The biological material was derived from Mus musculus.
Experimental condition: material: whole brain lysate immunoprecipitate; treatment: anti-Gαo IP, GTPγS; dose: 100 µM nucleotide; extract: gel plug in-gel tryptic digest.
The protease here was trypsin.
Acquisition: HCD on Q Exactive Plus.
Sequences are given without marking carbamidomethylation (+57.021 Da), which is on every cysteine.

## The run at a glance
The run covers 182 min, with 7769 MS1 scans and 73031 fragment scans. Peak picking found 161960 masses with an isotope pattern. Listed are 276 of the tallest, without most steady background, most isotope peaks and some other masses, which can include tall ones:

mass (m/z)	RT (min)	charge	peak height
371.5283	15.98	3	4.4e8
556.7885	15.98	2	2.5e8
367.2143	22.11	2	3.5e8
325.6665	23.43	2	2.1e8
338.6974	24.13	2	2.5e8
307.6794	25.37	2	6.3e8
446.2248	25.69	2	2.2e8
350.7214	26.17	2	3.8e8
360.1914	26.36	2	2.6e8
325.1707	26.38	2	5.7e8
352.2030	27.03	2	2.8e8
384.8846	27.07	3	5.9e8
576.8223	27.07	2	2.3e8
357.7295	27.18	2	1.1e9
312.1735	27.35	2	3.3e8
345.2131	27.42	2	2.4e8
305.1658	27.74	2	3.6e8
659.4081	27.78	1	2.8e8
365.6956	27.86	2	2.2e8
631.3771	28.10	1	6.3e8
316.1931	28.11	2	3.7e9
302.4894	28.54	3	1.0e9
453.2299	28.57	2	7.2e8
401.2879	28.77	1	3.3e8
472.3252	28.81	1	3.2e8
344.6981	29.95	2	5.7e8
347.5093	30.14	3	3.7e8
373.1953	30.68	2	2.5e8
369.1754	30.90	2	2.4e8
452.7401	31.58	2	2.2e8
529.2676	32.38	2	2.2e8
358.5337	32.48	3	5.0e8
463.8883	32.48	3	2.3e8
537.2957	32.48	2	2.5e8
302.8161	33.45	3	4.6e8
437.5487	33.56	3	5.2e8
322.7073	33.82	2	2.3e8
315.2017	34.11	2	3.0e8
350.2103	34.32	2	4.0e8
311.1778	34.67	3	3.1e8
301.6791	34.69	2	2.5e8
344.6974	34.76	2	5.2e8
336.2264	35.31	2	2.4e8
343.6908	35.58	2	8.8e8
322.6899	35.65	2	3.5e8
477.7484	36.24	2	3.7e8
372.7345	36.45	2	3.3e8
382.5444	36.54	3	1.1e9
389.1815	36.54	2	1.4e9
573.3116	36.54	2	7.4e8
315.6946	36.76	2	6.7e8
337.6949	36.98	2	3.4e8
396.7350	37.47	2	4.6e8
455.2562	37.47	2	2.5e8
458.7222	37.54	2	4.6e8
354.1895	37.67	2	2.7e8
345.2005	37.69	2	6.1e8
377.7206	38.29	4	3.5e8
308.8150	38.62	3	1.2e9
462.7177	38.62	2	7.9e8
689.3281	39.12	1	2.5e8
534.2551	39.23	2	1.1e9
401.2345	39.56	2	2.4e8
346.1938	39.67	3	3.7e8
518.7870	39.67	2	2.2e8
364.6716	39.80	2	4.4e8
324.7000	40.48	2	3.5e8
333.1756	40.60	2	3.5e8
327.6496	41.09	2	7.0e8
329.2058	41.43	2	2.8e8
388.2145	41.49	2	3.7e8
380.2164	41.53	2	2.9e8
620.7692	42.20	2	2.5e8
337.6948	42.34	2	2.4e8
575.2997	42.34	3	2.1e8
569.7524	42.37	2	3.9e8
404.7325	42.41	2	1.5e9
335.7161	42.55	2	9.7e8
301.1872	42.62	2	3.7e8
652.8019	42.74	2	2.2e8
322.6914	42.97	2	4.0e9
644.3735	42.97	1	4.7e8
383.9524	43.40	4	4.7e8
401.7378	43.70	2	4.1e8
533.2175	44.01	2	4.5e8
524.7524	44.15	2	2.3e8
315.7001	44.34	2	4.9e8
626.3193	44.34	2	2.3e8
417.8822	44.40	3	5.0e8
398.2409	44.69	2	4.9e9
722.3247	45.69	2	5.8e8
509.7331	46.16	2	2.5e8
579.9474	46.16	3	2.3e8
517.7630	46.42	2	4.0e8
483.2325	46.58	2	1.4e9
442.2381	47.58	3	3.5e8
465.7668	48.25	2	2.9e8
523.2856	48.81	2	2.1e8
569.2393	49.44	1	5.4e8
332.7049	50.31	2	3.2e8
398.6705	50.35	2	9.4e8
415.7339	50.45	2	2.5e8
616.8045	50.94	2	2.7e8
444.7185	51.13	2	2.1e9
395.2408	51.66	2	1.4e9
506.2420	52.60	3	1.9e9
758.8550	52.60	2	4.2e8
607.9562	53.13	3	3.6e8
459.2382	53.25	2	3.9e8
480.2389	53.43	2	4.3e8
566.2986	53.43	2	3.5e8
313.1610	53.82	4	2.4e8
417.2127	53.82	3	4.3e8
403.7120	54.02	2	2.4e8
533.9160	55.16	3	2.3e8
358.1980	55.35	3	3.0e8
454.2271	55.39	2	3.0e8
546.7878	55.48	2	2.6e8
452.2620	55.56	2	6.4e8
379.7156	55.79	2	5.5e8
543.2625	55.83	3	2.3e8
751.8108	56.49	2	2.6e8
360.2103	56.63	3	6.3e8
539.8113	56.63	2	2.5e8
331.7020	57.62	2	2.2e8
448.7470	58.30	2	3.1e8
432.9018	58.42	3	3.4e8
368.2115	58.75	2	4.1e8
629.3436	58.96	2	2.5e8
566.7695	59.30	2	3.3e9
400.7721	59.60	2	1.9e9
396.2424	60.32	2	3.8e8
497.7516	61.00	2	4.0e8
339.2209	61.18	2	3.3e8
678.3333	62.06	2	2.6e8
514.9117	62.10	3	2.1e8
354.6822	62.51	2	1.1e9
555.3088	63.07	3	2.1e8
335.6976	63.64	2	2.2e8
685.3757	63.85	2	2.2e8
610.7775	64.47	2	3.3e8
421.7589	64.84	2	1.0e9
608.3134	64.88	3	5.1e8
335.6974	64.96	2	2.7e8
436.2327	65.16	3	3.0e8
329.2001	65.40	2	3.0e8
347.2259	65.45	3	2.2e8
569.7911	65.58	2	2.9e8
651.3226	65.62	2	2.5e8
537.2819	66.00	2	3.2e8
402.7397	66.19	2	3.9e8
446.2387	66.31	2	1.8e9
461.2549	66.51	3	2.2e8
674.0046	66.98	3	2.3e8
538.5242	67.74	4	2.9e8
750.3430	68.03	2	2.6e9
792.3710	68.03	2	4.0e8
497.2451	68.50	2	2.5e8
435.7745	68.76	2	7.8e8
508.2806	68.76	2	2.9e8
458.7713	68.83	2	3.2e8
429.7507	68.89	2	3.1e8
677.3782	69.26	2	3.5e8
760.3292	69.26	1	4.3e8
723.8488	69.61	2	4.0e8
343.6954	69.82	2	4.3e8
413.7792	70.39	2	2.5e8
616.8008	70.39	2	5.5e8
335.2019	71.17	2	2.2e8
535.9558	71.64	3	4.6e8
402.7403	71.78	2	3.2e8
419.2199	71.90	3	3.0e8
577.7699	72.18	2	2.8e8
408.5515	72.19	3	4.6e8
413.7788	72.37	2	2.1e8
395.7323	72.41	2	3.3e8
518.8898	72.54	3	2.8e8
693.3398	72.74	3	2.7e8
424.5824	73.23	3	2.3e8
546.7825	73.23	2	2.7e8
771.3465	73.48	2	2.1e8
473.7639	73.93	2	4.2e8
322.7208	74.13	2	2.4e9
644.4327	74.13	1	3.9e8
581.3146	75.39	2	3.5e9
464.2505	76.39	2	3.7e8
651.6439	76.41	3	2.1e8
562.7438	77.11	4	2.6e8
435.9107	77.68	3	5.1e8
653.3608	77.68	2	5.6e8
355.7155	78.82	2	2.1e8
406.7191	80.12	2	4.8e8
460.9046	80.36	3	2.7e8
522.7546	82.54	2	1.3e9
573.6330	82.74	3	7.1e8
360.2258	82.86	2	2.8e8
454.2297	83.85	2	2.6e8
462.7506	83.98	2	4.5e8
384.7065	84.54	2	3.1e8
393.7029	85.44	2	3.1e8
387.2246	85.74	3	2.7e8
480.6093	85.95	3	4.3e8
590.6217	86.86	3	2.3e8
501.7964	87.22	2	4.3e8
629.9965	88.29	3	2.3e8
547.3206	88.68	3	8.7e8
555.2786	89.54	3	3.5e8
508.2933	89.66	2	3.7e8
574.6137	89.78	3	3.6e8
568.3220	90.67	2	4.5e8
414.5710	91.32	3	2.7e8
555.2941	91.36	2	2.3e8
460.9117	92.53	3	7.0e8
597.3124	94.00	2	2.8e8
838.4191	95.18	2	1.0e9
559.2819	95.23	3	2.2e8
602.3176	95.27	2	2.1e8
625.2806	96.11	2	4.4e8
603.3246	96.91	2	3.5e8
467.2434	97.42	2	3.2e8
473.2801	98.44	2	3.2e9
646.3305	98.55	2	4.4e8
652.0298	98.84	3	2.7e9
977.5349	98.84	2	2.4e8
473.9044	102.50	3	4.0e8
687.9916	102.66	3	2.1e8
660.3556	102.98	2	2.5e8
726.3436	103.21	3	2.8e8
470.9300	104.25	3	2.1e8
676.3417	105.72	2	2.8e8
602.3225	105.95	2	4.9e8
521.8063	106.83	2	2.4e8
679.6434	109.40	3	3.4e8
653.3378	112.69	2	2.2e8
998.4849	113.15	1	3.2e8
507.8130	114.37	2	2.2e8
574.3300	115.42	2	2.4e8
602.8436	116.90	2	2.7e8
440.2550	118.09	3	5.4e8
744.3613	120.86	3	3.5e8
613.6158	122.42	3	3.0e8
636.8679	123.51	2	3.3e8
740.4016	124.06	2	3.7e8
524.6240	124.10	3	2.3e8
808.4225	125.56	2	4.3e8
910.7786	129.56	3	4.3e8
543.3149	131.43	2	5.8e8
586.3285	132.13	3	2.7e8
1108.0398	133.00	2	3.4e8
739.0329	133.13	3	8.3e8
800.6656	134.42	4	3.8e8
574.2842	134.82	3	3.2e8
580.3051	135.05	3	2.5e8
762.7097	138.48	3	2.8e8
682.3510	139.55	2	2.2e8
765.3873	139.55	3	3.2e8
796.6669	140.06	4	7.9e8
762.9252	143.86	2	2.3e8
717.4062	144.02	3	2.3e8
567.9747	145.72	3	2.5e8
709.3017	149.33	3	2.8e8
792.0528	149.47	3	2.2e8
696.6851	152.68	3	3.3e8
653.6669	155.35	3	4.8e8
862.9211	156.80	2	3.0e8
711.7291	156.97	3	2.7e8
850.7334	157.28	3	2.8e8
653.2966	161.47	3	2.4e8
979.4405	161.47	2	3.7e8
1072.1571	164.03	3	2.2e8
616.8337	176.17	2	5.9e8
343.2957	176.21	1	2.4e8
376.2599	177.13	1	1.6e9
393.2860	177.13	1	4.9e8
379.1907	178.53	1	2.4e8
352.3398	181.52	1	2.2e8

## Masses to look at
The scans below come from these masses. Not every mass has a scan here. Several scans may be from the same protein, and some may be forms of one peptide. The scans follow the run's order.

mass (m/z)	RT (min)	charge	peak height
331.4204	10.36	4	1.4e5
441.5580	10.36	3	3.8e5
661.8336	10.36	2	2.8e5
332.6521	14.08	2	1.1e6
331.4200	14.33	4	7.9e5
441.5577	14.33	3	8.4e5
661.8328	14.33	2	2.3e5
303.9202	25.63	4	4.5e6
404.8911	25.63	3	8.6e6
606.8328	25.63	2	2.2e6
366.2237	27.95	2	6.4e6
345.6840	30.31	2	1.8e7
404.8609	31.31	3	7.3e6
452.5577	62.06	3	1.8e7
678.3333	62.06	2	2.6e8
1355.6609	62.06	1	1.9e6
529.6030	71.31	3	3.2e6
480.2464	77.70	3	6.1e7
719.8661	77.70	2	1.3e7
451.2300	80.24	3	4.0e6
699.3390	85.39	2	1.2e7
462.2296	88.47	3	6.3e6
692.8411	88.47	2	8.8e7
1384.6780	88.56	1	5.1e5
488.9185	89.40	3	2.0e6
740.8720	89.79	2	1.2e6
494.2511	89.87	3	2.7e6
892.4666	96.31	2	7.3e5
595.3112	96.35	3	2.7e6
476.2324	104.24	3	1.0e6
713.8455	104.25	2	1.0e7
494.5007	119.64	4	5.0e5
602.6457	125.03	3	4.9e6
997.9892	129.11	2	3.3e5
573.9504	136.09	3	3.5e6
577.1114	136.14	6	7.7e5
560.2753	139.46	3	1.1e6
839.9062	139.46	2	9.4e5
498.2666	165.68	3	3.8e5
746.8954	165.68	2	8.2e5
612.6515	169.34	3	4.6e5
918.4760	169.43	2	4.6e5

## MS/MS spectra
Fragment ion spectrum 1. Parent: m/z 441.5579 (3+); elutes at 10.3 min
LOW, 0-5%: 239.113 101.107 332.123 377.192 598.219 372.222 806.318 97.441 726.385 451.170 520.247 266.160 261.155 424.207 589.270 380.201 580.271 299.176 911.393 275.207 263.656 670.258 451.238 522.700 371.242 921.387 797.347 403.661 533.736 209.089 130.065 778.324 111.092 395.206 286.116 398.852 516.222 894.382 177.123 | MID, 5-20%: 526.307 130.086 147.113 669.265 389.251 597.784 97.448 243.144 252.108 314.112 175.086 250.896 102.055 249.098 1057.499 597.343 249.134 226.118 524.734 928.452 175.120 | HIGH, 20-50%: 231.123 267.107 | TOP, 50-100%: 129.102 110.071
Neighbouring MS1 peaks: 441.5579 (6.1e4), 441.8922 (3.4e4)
What each peak is: y1 (147.113), y2 (275.207), y3 (389.251), y4 (526.307), y4++ (263.656), y5 (597.343), y5++ (299.176), y6 (726.385), y7 (928.452), y8 (1057.499), y9++ (597.784), b2 (266.160), b3 (395.206), b6 (797.347), b8++ (524.734), y1-H2O (129.102), y1-NH3 (130.086), y3-H2O (371.242), y3-NH3 (372.222), y8-H2O++ (520.247), y9-NH3++ (589.270), b2-NH3 (249.134), b3-H2O (377.192), b8-NH3++ (516.222), b9-NH3++ (580.271), a1 (101.107), internal HE-CO (239.113), internal NK (243.144), internal HE-H2O (249.098), internal HN (252.108), internal HE (267.107), internal EW(ox)-H2O (314.112), internal EW(ox) (332.123), internal HNK (380.201), internal AHNK (451.238), internal HEW(ox)E (598.219), Imm-E (102.055), Imm-H (110.071)
ID: KHEW(ox)EAHNKK (0.90)

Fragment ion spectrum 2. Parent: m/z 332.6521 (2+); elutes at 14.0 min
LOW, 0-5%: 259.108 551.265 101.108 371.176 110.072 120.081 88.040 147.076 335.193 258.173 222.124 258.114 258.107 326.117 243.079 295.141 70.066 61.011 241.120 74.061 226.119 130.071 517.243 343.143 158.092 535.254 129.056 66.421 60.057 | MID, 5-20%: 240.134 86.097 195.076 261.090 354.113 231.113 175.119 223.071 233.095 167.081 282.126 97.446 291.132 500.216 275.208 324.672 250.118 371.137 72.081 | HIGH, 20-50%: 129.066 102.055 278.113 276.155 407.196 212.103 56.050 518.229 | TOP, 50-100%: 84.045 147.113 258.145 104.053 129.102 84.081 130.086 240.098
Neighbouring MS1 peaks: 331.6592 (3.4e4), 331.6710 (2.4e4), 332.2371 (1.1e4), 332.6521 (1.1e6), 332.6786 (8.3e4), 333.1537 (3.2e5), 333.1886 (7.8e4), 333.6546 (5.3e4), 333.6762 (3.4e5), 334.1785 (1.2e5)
What each peak is: none
ID: unknown

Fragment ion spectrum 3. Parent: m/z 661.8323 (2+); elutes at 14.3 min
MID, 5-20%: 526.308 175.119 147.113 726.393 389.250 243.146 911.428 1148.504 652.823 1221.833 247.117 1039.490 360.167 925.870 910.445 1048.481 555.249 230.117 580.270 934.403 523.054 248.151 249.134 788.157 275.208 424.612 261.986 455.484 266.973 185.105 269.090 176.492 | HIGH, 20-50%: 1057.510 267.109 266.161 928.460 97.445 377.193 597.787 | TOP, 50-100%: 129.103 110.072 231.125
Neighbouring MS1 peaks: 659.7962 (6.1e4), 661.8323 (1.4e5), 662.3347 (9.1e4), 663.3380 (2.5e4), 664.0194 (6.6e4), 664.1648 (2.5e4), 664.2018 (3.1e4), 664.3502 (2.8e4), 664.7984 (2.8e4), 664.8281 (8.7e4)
The same neutral mass as scan 1, in a different charge state, but 4 min later. Recurring here: that scan's y1, y2, y3, y4, y6, y7, y8 and y9++.
What each peak is: y1 (147.113), y2 (275.208), y3 (389.250), y4 (526.308), y6 (726.393), y7 (928.460), y8 (1057.510), y9++ (597.787), b2 (266.161), b7 (934.403), y1-H2O (129.103), y7-H2O (910.445), y7-NH3 (911.428), y8-H2O (1039.490), b2-H2O (248.151), b2-NH3 (249.134), b3-H2O (377.193), b9-NH3++ (580.270), precursor-H2O++ (652.823), internal NK (243.146), internal HE (267.109), Imm-H (110.072)
ID: KHEW(ox)EAHNKK (0.90)

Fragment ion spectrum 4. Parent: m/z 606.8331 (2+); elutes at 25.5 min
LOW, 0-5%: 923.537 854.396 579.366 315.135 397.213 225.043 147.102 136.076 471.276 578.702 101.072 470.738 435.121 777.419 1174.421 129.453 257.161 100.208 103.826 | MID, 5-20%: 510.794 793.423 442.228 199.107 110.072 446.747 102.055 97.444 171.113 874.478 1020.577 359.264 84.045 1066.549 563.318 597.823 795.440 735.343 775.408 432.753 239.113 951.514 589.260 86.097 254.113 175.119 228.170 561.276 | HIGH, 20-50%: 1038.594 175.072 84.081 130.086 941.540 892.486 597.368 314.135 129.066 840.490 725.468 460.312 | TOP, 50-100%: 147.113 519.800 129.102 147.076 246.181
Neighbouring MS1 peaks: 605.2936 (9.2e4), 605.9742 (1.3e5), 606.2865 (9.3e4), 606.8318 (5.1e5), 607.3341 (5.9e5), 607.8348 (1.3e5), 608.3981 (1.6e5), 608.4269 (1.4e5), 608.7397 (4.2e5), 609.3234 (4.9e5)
What each peak is: y1 (147.113), y2 (246.181), y3 (359.264), y4 (460.312), y5 (597.368), y6 (725.468), y7 (840.490), y8 (941.540), y8++ (471.276), y9 (1038.594), y9++ (519.800), y10++ (563.318), b2 (175.072), b8 (854.396), b10 (1066.549), y1-H2O (129.102), y1-NH3 (130.086), y2-H2O (228.170), y5-H2O (579.366), y8-H2O (923.537), y9-H2O (1020.577), y9-H2O++ (510.794), b3-H2O (254.113), b7-H2O (735.343), a2 (147.076), precursor-H2O++ (597.823), internal PT-CO (171.113), internal PT (199.107), internal HT (239.113), internal PTD (314.135), internal PTDK (442.228), Imm-K-NH3 (84.081), Imm-L/I (86.097), Imm-H (110.072)
ID: SSPTDKHTLVK (0.99)

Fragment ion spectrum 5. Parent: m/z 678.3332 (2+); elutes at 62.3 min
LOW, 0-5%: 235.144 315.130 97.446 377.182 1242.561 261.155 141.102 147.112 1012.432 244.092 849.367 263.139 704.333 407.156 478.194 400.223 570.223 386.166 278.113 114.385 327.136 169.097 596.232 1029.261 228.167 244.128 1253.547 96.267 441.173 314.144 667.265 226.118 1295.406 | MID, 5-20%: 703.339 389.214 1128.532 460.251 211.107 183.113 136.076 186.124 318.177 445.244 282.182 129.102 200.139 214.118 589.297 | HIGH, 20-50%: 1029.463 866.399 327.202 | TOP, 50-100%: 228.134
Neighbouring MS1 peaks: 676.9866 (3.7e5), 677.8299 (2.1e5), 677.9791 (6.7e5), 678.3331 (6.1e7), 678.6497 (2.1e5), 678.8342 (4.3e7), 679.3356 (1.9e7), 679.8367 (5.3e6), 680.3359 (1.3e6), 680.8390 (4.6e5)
What each peak is: y1 (147.112), y2 (261.155), y3 (318.177), y4 (389.214), y5 (460.251), y6 (589.297), y7 (703.339), y8 (866.399), y9 (1029.463), y10 (1128.532), b2 (228.134), b3 (327.202), y1-H2O (129.102), y2-NH3 (244.128), y8-NH3 (849.367), y9-NH3 (1012.432), b2-NH3 (211.107), a2 (200.139), internal NV-CO (186.124), internal NV (214.118), internal VY-CO (235.144), internal NE (244.092), internal VY (263.139), internal YN (278.113), internal AAGN (314.144), internal NEA (315.130), internal YY (327.136), internal NVY (377.182), internal NEAA (386.166), internal YNE (407.156), internal YYN (441.173), internal YNEA (478.194), internal YYNE (570.223), Imm-Y (136.076)
ID: INVYYNEAAGNK (0.99)

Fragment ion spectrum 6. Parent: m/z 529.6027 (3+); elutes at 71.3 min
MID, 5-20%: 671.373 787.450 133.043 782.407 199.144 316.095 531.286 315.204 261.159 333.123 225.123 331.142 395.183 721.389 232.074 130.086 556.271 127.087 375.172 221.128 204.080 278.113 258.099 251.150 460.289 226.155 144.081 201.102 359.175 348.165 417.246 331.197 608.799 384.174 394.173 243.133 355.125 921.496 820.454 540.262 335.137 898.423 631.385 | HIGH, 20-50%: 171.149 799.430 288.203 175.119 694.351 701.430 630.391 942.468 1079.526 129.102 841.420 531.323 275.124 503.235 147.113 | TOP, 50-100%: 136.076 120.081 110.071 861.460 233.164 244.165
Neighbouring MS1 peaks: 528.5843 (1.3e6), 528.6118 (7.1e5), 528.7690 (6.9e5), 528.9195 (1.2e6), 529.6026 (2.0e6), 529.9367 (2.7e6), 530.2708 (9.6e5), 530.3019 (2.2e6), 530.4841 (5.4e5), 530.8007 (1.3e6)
What each peak is: y1 (147.113), y2 (244.165), y3 (331.197), y6 (721.389), y7 (820.454), y8 (921.496), b2 (251.150), b4 (503.235), b6++ (384.174), y1-H2O (129.102), y1-NH3 (130.086), y2-H2O (226.155), b3-H2O (348.165), b6-H2O++ (375.172), Imm-H (110.071), Imm-Y (136.076)
ID: HLDHYTVYNLSPK (0.99)

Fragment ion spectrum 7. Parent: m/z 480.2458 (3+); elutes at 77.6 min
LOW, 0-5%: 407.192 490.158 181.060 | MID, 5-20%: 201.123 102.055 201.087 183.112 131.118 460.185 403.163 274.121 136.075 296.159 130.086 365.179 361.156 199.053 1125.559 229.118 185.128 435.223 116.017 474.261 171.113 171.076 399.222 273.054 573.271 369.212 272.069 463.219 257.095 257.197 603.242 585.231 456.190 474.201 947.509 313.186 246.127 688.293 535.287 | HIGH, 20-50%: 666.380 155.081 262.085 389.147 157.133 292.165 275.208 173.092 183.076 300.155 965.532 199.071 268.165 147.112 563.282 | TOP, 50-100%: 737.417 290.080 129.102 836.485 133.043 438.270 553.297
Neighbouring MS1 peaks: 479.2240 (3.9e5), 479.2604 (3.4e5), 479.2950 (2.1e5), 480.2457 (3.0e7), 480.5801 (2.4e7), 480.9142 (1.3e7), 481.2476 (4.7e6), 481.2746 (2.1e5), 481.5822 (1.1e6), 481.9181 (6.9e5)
What each peak is: y1 (147.112), y2 (275.208), y3 (438.270), y4 (553.297), y5 (666.380), y6 (737.417), y6++ (369.212), y7 (836.485), y8 (965.532), y9 (1125.559), y9++ (563.282), b2 (201.087), b4 (474.201), b5 (603.242), y1-H2O (129.102), y1-NH3 (130.086), y2-H2O (257.197), y4-H2O (535.287), y8-H2O (947.509), y8-H2O++ (474.261), b2-H2O (183.076), b3-H2O (296.159), b4-H2O (456.190), b5-H2O (585.231), a1 (102.055), a2 (173.092), internal AI-CO (157.133), internal VA (171.113), internal AI (185.128), internal EV-CO (201.123), internal EV (229.118), internal IC-CO (246.127), internal CE-CO (262.085), internal CE-H2O (272.069), internal IC (274.121), internal CE (290.080), internal YK (292.165), internal EVA (300.155), internal CEV (389.147), internal VALD (399.222), internal ICE (403.163), internal DYK (407.192), internal CEVA (460.185), internal ALDY (463.219), Imm-C(cam) (133.043), Imm-Y (136.075)
ID: EAICEVALDYKK (0.99)

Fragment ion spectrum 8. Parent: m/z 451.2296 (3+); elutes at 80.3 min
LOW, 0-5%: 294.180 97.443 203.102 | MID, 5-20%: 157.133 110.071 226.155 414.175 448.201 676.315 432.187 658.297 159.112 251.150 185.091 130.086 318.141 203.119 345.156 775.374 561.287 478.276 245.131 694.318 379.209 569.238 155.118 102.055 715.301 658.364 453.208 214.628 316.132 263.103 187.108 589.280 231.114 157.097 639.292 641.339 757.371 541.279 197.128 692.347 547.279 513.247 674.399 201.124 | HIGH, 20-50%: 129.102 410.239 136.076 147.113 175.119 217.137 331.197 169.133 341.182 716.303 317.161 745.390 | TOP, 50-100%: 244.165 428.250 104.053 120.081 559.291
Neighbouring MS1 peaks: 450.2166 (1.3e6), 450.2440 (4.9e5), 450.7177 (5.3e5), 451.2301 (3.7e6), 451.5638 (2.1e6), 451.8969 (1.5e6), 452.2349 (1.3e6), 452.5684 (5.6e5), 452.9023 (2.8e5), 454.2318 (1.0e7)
What each peak is: y1 (147.113), y2 (244.165), y3 (331.197), y4 (428.250), y4++ (214.628), y5 (559.291), y6 (658.364), y7 (745.390), b2 (245.131), b6 (694.318), y1-H2O (129.102), y1-NH3 (130.086), y2-H2O (226.155), y3-H2O++ (157.097), y4-H2O (410.239), y5-H2O (541.279), b5-H2O (589.280), b6-H2O (676.315), b7-H2O (775.374), a2 (217.137), internal SV-CO (159.112), internal PS (185.091), internal SV (187.108), internal VM-CO (203.119), internal VM (231.114), internal MPS (316.132), Imm-M (104.053), Imm-F (120.081)
ID: IMNTFSVMPSPK (0.99)

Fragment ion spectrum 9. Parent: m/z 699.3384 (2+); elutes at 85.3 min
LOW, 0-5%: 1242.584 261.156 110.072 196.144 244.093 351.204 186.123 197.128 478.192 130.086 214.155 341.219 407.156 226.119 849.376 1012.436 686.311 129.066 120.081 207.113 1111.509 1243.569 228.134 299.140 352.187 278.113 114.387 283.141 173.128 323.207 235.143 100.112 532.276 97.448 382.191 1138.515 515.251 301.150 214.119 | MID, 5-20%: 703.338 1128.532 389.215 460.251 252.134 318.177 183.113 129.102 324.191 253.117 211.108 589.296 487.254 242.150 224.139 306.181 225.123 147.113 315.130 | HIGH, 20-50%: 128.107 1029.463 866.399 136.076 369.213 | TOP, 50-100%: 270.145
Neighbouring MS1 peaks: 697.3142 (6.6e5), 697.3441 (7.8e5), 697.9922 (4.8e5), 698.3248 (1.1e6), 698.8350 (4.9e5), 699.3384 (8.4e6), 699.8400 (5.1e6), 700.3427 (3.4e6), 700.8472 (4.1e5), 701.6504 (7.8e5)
What each peak is: y1 (147.113), y2 (261.156), y3 (318.177), y4 (389.215), y5 (460.251), y6 (589.296), y7 (703.338), y8 (866.399), y9 (1029.463), y10 (1128.532), y11 (1242.584), b2 (270.145), b3 (369.213), b4 (532.276), y1-H2O (129.102), y1-NH3 (130.086), y3-NH3 (301.150), y7-NH3 (686.311), y8-NH3 (849.376), y9-NH3 (1012.436), y10-NH3 (1111.509), b2-H2O (252.134), b2-NH3 (253.117), b3-H2O (351.204), b3-NH3 (352.187), b4-NH3 (515.251), a1 (128.107), a2 (242.150), a3 (341.219), internal AG (129.066), internal NV-CO (186.123), internal NV (214.119), internal NE (244.093), internal YN (278.113), internal NEA (315.130), internal YNE (407.156), internal YNEA (478.192), Imm-Y (136.076)
ID: (ac)-INVYYNEAAGNK (0.40)

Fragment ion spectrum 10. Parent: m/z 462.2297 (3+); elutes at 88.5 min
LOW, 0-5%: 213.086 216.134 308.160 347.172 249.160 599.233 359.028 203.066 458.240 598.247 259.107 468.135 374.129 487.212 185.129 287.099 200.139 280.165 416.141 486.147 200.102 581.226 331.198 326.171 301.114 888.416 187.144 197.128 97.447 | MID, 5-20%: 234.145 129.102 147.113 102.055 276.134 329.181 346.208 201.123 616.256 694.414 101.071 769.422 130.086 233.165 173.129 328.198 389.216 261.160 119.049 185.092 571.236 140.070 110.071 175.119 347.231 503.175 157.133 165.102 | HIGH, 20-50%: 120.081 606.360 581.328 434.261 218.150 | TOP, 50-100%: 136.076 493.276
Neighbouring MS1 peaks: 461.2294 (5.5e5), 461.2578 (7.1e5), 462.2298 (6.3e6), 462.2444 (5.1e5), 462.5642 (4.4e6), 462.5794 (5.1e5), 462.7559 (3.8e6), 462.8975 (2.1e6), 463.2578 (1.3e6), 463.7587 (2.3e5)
What each peak is: y1 (147.113), y2 (218.150), y3 (346.208), y4 (493.276), y5 (606.360), y6 (769.422), b2 (201.123), b5 (487.212), b6 (616.256), y1-H2O (129.102), y1-NH3 (130.086), y2-H2O (200.139), y3-H2O (328.198), y3-NH3 (329.181), b6-H2O (598.247), b6-NH3 (599.233), a2 (173.129), internal QA (200.102), internal SD (203.066), internal LF-CO (233.165), internal LF (261.160), internal FQ (276.134), internal DGN (287.099), internal GNE (301.114), internal FQA (347.172), internal SDGN (374.129), internal LFQ (389.216), internal DGNE (416.141), Imm-Q (101.071), Imm-E (102.055), Imm-F (120.081), Imm-Y (136.076)
ID: LSDGNEYLFQAK (0.99)

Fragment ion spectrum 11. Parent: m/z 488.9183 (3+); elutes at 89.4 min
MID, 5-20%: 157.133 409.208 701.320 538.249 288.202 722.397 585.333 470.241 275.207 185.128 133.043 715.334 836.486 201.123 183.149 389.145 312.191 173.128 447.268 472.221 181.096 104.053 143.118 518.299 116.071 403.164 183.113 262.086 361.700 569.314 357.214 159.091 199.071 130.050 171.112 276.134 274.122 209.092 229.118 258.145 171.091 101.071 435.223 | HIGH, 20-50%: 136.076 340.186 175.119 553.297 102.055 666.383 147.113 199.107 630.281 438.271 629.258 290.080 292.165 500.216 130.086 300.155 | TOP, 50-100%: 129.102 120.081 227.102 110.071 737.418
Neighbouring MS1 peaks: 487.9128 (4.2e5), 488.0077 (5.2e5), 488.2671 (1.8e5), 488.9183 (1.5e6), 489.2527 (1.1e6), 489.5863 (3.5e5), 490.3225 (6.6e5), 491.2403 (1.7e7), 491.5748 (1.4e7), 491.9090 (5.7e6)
Relative to scan 7, this peptide measures about 26.02 Da heavier. Recurring here: that scan's y1, y2, y3, y4, y5, y6 and y7. Shifted by that mass: scan 7's b2 to 227.102, b4 to 500.216, b5 to 629.258.
What each peak is: y1 (147.113), y2 (275.207), y3 (438.271), y4 (553.297), y5 (666.383), y6 (737.418), y7 (836.486), b2 (227.102), b3 (340.186), b4 (500.216), b5 (629.258), y1-H2O (129.102), y1-NH3 (130.086), b2-H2O (209.092), a2 (199.107), a3 (312.191), a4 (472.221), internal EVA (300.155), internal CEV (389.145), internal ICE (403.164), Imm-E (102.055), Imm-C(cam) (133.043), Imm-Y (136.076)
ID: (+26)-EAICEVALDYKK (0.90)

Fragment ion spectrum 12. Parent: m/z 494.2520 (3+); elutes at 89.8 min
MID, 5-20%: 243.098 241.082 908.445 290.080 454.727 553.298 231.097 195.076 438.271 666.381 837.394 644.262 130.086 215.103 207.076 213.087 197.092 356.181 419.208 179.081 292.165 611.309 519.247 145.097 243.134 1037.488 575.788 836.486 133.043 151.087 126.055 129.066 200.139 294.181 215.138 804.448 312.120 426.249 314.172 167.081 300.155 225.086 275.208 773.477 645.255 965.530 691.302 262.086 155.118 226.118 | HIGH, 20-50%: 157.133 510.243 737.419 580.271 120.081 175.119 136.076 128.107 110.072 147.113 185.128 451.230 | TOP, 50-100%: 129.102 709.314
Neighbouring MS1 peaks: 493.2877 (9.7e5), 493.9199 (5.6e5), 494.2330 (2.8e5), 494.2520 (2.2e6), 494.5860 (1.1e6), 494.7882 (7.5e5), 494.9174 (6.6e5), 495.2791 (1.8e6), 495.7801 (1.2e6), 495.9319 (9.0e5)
Relative to scan 7, this peptide measures about 42.02 Da heavier. Shared peaks include that scan's y1, y2, y3, y4, y5, y6, y7 and y8. Moved by the same mass: scan 7's b2 to 243.098, b5 to 645.255.
What each peak is: y1 (147.113), y2 (275.208), y3 (438.271), y4 (553.298), y5 (666.381), y6 (737.419), y7 (836.486), y8 (965.530), b2 (243.098), b3 (356.181), b5 (645.255), y1-H2O (129.102), y1-NH3 (130.086), y10-NH3++ (611.309), b2-H2O (225.086), a2 (215.103), internal EVA (300.155), Imm-C(cam) (133.043), Imm-Y (136.076)
ID: (ac)-EAICEVALDYKK (0.85)

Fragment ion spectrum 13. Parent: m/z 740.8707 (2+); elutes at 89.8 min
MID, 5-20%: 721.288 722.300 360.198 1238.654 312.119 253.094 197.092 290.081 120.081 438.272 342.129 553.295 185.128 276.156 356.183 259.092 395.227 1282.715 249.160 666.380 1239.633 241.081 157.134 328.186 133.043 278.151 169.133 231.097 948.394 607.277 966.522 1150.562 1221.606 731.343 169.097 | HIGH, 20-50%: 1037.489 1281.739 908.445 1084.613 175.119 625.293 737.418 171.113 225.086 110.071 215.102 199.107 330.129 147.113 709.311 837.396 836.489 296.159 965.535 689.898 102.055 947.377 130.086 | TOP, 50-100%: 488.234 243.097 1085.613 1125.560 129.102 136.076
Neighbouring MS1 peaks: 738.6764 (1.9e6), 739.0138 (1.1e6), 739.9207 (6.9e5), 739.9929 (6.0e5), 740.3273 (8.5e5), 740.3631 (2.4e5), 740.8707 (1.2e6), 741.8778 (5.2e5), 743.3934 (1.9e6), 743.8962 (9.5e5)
The same neutral mass as scan 12, at another charge and at about the same time. Recurring here: scan 12's b3, y1, y3, y4, y5, y6, y7 and y8.
What each peak is: y1 (147.113), y3 (438.272), y4 (553.295), y5 (666.380), y6 (737.418), y7 (836.489), y8 (965.535), y9 (1125.560), y10 (1238.654), b2 (243.097), b3 (356.183), y1-H2O (129.102), y1-NH3 (130.086), y10-NH3 (1221.606), b2-H2O (225.086), a2 (215.102), a3 (328.186), Imm-E (102.055), Imm-C(cam) (133.043), Imm-Y (136.076)
ID: (ac)-EAICEVALDYKK (0.80)

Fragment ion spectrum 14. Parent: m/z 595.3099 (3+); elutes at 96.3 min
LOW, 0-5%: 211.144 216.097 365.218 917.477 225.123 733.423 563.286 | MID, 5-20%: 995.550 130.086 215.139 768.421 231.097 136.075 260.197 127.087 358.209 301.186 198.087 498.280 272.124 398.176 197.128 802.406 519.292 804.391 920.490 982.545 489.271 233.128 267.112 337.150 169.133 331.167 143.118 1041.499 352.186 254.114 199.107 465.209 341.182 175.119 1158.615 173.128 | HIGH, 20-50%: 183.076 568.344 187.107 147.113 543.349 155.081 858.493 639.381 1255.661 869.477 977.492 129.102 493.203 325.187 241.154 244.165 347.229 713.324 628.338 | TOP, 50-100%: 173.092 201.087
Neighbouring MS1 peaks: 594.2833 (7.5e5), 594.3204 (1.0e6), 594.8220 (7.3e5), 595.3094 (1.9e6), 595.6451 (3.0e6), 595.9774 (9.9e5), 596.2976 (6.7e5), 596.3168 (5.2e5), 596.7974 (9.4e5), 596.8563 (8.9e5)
What each peak is: y1 (147.113), y2 (260.197), y3 (347.229), y5 (543.349), y8 (858.493), y9 (995.550), y9++ (498.280), y10 (1158.615), y11 (1255.661), y11++ (628.338), b2 (201.087), b3 (272.124), y1-H2O (129.102), y1-NH3 (130.086), y4-NH3++ (215.139), y9-H2O++ (489.271), b2-H2O (183.076), b3-H2O (254.114), a2 (173.092), internal VP-CO (169.133), internal VS (187.107), internal VP (197.128), internal ASG-H2O (198.087), internal IP (211.144), internal ASG (216.097), internal PYHSEV (713.324), Imm-Y (136.075)
ID: (ac)-SAASGIPYHSEVPVSLK (0.90)

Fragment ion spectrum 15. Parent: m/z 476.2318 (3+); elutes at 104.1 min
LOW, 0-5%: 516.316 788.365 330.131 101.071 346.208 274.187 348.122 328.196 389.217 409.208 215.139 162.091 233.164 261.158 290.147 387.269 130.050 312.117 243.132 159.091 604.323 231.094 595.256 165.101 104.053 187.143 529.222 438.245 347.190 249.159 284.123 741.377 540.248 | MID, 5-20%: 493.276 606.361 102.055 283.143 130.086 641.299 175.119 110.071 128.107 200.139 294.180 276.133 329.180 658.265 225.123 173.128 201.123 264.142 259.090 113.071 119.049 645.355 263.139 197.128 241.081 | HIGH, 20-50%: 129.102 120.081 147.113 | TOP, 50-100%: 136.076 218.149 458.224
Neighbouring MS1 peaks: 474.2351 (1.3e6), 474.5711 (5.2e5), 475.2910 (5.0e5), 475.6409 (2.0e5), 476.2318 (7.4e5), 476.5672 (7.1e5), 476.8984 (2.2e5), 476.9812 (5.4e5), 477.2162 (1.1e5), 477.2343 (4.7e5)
Against scan 10, the neutral mass is about 42.01 Da heavier. The peaks in common include scan 10's y1, y2, y3, y4 and y5. Moved by the same mass: scan 10's b2 to 243.132, b5 to 529.222, b6 to 658.265.
What each peak is: y1 (147.113), y2 (218.149), y3 (346.208), y4 (493.276), y5 (606.361), b2 (243.132), b5 (529.222), b6 (658.265), y1-H2O (129.102), y1-NH3 (130.086), y2-H2O (200.139), y2-NH3 (201.123), y3-H2O (328.196), y3-NH3 (329.180), b2-H2O (225.123), a1 (128.107), a2 (215.139), internal LF-CO (233.164), internal LF (261.158), internal FQ (276.133), internal LFQ (389.217), Imm-Q (101.071), Imm-E (102.055), Imm-F (120.081), Imm-Y (136.076)
ID: (ac)-LSDGNEYLFQAK (0.85)

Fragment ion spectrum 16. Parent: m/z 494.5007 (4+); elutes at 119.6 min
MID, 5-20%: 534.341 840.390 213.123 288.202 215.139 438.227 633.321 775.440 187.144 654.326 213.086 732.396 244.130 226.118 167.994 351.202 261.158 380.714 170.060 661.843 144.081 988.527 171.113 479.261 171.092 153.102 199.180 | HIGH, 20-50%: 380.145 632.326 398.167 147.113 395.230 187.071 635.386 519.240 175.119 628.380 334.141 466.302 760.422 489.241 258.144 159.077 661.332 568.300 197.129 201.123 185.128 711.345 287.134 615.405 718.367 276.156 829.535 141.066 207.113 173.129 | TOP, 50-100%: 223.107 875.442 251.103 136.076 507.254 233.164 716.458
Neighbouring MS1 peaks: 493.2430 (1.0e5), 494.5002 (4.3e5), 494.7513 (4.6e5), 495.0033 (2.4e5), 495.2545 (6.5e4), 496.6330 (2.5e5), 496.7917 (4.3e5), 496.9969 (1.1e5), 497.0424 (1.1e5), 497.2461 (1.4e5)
What each peak is: y1 (147.113), y2 (276.156), y4 (519.240), y5 (632.326), y6 (760.422), y6++ (380.714), y7 (875.442), y7++ (438.227), y8 (988.527), y9++ (568.300), y11++ (661.332), b5 (507.254), b6 (654.326), b7 (711.345), b8 (840.390), y2-H2O (258.144), b5-H2O (489.241), a5 (479.261), internal FGE (334.141), Imm-Y (136.076)
ID: KYGASFGEFIDKLNEEK (0.99)

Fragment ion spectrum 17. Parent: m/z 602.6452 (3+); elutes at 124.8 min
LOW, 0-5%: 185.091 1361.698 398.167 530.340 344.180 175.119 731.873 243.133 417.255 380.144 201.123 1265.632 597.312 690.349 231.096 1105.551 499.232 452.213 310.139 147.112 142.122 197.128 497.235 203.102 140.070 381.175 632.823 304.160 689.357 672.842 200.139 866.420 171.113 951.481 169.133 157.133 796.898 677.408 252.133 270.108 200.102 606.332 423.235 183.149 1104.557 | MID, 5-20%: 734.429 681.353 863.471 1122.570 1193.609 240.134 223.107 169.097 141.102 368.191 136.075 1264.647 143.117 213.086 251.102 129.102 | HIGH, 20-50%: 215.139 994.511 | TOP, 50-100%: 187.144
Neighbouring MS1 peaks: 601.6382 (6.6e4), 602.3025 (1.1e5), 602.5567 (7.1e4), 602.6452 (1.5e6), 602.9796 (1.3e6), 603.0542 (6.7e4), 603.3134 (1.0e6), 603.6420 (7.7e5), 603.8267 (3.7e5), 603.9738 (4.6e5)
What each peak is: y1 (147.112), y3 (417.255), y4 (530.340), y5 (677.408), y6 (734.429), y7 (863.471), y8 (994.511), y9 (1122.570), y10 (1193.609), y10++ (597.312), y11 (1264.647), y11++ (632.823), y12 (1361.698), y12++ (681.353), y13++ (731.873), b2 (215.139), b3 (344.180), y1-H2O (129.102), y7-H2O++ (423.235), y9-H2O (1104.557), y9-NH3 (1105.551), y12-NH3++ (672.842), b2-H2O (197.128), a2 (187.144), internal PA-CO (141.102), internal PA (169.097), internal AQ (200.102), internal ET-CO (203.102), internal ET-H2O (213.086), internal ET (231.096), internal PAA (240.134), internal LE (243.133), internal PAAQ (368.191), internal PAAQM (499.232)
ID: TLETPAAQMEGFLNRK (0.99)

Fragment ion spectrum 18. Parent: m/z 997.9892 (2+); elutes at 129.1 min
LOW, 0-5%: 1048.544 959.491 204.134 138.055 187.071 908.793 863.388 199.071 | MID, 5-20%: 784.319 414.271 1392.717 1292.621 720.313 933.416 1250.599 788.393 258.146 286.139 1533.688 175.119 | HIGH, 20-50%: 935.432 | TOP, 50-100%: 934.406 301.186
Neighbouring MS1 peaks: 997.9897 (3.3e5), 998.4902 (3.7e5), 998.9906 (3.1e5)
What each peak is: y2 (204.134), y3 (301.186), y4 (414.271), y7 (788.393), y9 (1048.544), y13 (1392.717), b3 (286.139), a3 (258.146)
ID: VGESTESGTVIFCDVLPGK (0.90)

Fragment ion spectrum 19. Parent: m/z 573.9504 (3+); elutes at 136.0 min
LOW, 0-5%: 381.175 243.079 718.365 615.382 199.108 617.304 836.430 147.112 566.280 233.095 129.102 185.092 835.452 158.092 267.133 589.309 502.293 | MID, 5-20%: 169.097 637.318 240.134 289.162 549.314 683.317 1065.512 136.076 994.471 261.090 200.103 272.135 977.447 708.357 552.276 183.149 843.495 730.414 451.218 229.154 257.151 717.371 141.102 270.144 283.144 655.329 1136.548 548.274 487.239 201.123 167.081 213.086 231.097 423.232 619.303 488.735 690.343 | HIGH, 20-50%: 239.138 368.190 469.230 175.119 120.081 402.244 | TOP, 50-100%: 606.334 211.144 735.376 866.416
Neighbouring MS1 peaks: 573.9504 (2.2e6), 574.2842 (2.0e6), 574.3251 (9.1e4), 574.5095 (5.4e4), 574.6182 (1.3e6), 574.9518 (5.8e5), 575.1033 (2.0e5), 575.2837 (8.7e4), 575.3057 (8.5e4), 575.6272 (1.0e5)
What each peak is: y1 (175.119), y2 (289.162), y3 (402.244), y4 (549.314), y5 (606.334), y6 (735.376), y6++ (368.190), y7 (866.416), y8 (994.471), y9 (1065.512), y10 (1136.548), y11++ (617.304), b2 (257.151), b4 (487.239), b6 (655.329), y1-NH3 (158.092), y2-NH3 (272.135), y5-NH3 (589.309), y6-H2O (717.371), y8-NH3 (977.447), y8-H2O++ (488.735), b2-H2O (239.138), b4-H2O (469.230), b5-H2O (566.280), b6-H2O (637.318), b7-H2O (708.357), a2 (229.154), internal PA-CO (141.102), internal PA (169.097), internal TP (199.108), internal AQ (200.103), internal ET-H2O (213.086), internal ET (231.097), internal ME-CO (233.095), internal PAA (240.134), internal ME-H2O (243.079), internal ME (261.090), internal TPA (270.144), Imm-F (120.081)
ID: (ac)-TLETPAAQMEGFLNR (0.85)

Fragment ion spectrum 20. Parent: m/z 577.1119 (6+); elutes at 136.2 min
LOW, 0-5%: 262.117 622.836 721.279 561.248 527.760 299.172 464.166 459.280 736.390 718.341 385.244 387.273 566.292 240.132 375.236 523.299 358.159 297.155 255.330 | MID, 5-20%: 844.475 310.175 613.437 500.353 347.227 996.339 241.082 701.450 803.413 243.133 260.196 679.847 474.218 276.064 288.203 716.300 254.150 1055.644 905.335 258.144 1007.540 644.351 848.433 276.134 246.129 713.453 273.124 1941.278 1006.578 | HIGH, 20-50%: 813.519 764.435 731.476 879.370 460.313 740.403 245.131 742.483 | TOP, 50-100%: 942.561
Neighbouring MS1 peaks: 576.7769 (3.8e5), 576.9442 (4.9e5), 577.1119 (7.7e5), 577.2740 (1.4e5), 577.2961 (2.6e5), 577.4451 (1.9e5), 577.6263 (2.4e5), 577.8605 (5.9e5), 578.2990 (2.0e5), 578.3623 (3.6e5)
What each peak is: y3 (347.227), y4 (460.313), y7 (731.476), b2 (258.144), b4 (474.218), b5 (561.248), b6 (721.279), b8 (996.339), y7-H2O (713.453), b2-H2O (240.132)
ID: KESESCDCLQGFQLTHSLGGGTGSGMGTLLISK picked at isotope +2 (0.90)

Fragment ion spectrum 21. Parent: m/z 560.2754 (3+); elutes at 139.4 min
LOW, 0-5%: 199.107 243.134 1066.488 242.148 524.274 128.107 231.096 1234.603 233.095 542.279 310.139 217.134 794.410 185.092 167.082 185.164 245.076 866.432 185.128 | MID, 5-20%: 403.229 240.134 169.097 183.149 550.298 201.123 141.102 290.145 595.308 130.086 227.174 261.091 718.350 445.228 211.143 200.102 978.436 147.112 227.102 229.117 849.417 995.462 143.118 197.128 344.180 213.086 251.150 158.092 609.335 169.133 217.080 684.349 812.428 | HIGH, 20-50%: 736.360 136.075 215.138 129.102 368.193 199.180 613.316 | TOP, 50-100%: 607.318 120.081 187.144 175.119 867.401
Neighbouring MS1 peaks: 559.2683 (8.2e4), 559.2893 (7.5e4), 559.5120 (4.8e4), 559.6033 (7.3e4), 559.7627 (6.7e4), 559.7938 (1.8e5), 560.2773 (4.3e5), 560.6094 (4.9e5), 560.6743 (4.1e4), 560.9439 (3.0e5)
Against scan 17, the neutral mass is about 127.11 Da lighter. Shared peaks include scan 17's b2 and b3. Shifted by that mass: that scan's y3 to 290.145 (y2 here), y4 to 403.229 (y3 here), y5 to 550.298 (y4 here), y6 to 607.318 (y5 here), y7 to 736.360 (y6 here).
What each peak is: y1 (175.119), y2 (290.145), y3 (403.229), y4 (550.298), y5 (607.318), y6 (736.360), y7 (867.401), y8 (995.462), y9 (1066.488), b2 (215.138), b3 (344.180), b4 (445.228), b5 (542.279), b6 (613.316), b7 (684.349), y1-NH3 (158.092), y6-H2O (718.350), y8-NH3 (978.436), b2-H2O (197.128), b5-H2O (524.274), b6-H2O (595.308), b8-H2O (794.410), a2 (187.144), internal PA-CO (141.102), internal PA (169.097), internal TP (199.107), internal AQ (200.102), internal LN(deam)-CO (201.123), internal ET-H2O (213.086), internal LN(deam) (229.117), internal ET (231.096), internal ME-CO (233.095), internal PAA (240.134), internal LE (243.134), internal ME (261.091), internal PAAQ (368.193), Imm-F (120.081)
ID: TLETPAAQMEGFLN(deam)R (0.99)

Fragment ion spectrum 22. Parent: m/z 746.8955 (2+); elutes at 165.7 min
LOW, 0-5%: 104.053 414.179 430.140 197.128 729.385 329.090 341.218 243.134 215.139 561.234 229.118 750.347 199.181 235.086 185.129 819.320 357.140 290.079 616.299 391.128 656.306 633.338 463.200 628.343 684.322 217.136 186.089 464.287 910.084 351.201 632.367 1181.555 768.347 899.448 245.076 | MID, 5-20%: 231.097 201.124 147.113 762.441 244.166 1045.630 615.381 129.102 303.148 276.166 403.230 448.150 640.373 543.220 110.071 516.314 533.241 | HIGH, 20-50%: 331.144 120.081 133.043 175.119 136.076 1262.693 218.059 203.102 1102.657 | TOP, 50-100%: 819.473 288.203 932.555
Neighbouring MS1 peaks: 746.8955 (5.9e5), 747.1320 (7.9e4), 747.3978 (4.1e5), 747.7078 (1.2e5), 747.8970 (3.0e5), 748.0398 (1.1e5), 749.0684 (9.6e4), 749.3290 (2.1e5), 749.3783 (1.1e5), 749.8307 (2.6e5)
What each peak is: y1 (175.119), y2 (288.203), y3 (403.230), y4 (516.314), y5 (615.381), y7 (819.473), y8 (932.555), y9 (1045.630), y10 (1102.657), y11 (1262.693), b2 (231.097), b3 (391.128), b4 (448.150), b5 (561.234), b4-H2O (430.140), b5-H2O (543.220), b6-H2O (656.306), a2 (203.102), a5 (533.241), internal LD-CO (201.124), internal CG (218.059), internal LD (229.118), internal EC (290.079), internal CGL (331.144), internal GLLG (341.218), Imm-F (120.081), Imm-C(cam) (133.043)
ID: TECGLLGFVLDLR (0.99)

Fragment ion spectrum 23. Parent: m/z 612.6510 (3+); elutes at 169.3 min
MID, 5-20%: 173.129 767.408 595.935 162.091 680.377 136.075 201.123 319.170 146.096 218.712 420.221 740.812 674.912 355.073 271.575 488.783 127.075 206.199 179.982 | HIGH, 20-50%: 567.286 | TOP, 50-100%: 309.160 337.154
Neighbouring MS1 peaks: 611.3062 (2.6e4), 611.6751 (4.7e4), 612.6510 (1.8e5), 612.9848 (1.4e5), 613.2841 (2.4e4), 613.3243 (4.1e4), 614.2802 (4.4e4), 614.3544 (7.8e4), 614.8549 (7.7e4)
What each peak is: y3 (319.170), y4 (420.221), y5 (567.286), y6 (680.377), y7 (767.408)
ID: TPTSPLEELTSLFTSGR (0.90)

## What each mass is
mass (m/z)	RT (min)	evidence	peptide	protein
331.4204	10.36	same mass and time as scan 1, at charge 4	KHEW(ox)EAHNKK	Sptbn1
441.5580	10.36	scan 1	KHEW(ox)EAHNKK	Sptbn1
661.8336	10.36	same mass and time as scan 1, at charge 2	KHEW(ox)EAHNKK	Sptbn1
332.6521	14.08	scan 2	unknown	-
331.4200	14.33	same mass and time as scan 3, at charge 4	KHEW(ox)EAHNKK	Sptbn1
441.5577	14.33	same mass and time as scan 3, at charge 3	KHEW(ox)EAHNKK	Sptbn1
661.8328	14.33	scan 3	KHEW(ox)EAHNKK	Sptbn1
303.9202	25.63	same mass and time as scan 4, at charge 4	SSPTDKHTLVK	Atp2b2 (or a close relative)
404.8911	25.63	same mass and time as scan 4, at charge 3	SSPTDKHTLVK	Atp2b2 (or a close relative)
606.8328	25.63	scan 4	SSPTDKHTLVK	Atp2b2 (or a close relative)
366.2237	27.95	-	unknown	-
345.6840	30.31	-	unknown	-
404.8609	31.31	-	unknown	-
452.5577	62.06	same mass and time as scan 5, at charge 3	INVYYNEAAGNK	Tubb2a
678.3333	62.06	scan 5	INVYYNEAAGNK	Tubb2a
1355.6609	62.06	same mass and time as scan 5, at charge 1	INVYYNEAAGNK	Tubb2a
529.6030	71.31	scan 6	HLDHYTVYNLSPK	Dnajc6
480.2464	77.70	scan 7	EAICEVALDYKK	Sptbn1
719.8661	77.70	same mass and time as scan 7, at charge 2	EAICEVALDYKK	Sptbn1
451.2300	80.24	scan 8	IMNTFSVMPSPK	Tubb2a (or a close relative)
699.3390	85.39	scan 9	(ac)-INVYYNEAAGNK (only a guess)	Tubb2a, if the peptide is right
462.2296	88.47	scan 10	LSDGNEYLFQAK	Sptbn1
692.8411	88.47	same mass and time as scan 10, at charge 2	LSDGNEYLFQAK	Sptbn1
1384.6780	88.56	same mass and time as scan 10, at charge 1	LSDGNEYLFQAK	Sptbn1
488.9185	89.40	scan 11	(+26)-EAICEVALDYKK	Sptbn1
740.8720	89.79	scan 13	(ac)-EAICEVALDYKK (uncertain)	Sptbn1, if the peptide is right
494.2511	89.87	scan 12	(ac)-EAICEVALDYKK	Sptbn1
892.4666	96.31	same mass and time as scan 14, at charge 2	(ac)-SAASGIPYHSEVPVSLK	Sptbn1
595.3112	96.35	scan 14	(ac)-SAASGIPYHSEVPVSLK	Sptbn1
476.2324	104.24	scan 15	(ac)-LSDGNEYLFQAK	Sptbn1
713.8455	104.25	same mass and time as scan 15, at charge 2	(ac)-LSDGNEYLFQAK	Sptbn1
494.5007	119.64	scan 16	KYGASFGEFIDKLNEEK	Atp5pb
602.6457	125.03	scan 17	TLETPAAQMEGFLNRK	Sptbn1
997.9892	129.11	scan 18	VGESTESGTVIFCDVLPGK	Cyld
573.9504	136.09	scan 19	(ac)-TLETPAAQMEGFLNR	Sptbn1
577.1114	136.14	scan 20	KESESCDCLQGFQLTHSLGGGTGSGMGTLLISK picked at isotope +2	Tubb2a (or a close relative)
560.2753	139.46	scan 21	TLETPAAQMEGFLN(deam)R	Sptbn1
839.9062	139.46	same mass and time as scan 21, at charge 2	TLETPAAQMEGFLN(deam)R	Sptbn1
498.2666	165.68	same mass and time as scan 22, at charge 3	TECGLLGFVLDLR	Atp2b2
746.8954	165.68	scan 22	TECGLLGFVLDLR	Atp2b2
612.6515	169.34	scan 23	TPTSPLEELTSLFTSGR	Nyap2
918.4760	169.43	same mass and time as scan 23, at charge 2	TPTSPLEELTSLFTSGR	Nyap2

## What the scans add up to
- Scans 1, 3, 7, 10, 11, 12, 14, 15, 17, 19 and 21: 6 peptides of Spectrin beta chain, non-erythrocytic 1 (Sptbn1, Q62261). These scans cover residues 2191-2215, 2241-2269 and 2278-2289 of its 2363 residues. Scan 13 may belong here too.
- Scans 4 and 22: 2 peptides of Plasma membrane calcium-transporting ATPase 2 (Atp2b2, Q9R0K7). These scans cover residues 524-536 and 746-756 of its 1198 residues. 1 of the peptides could also come from a close relative.
- Scans 5, 8 and 20: 3 peptides of Tubulin beta-2A chain (Tubb2a, Q7TMM9). These scans cover residues 47-58, 122-154 and 163-174 of its 445 residues. 2 of the peptides could also come from a close relative. Scan 9 may belong here too.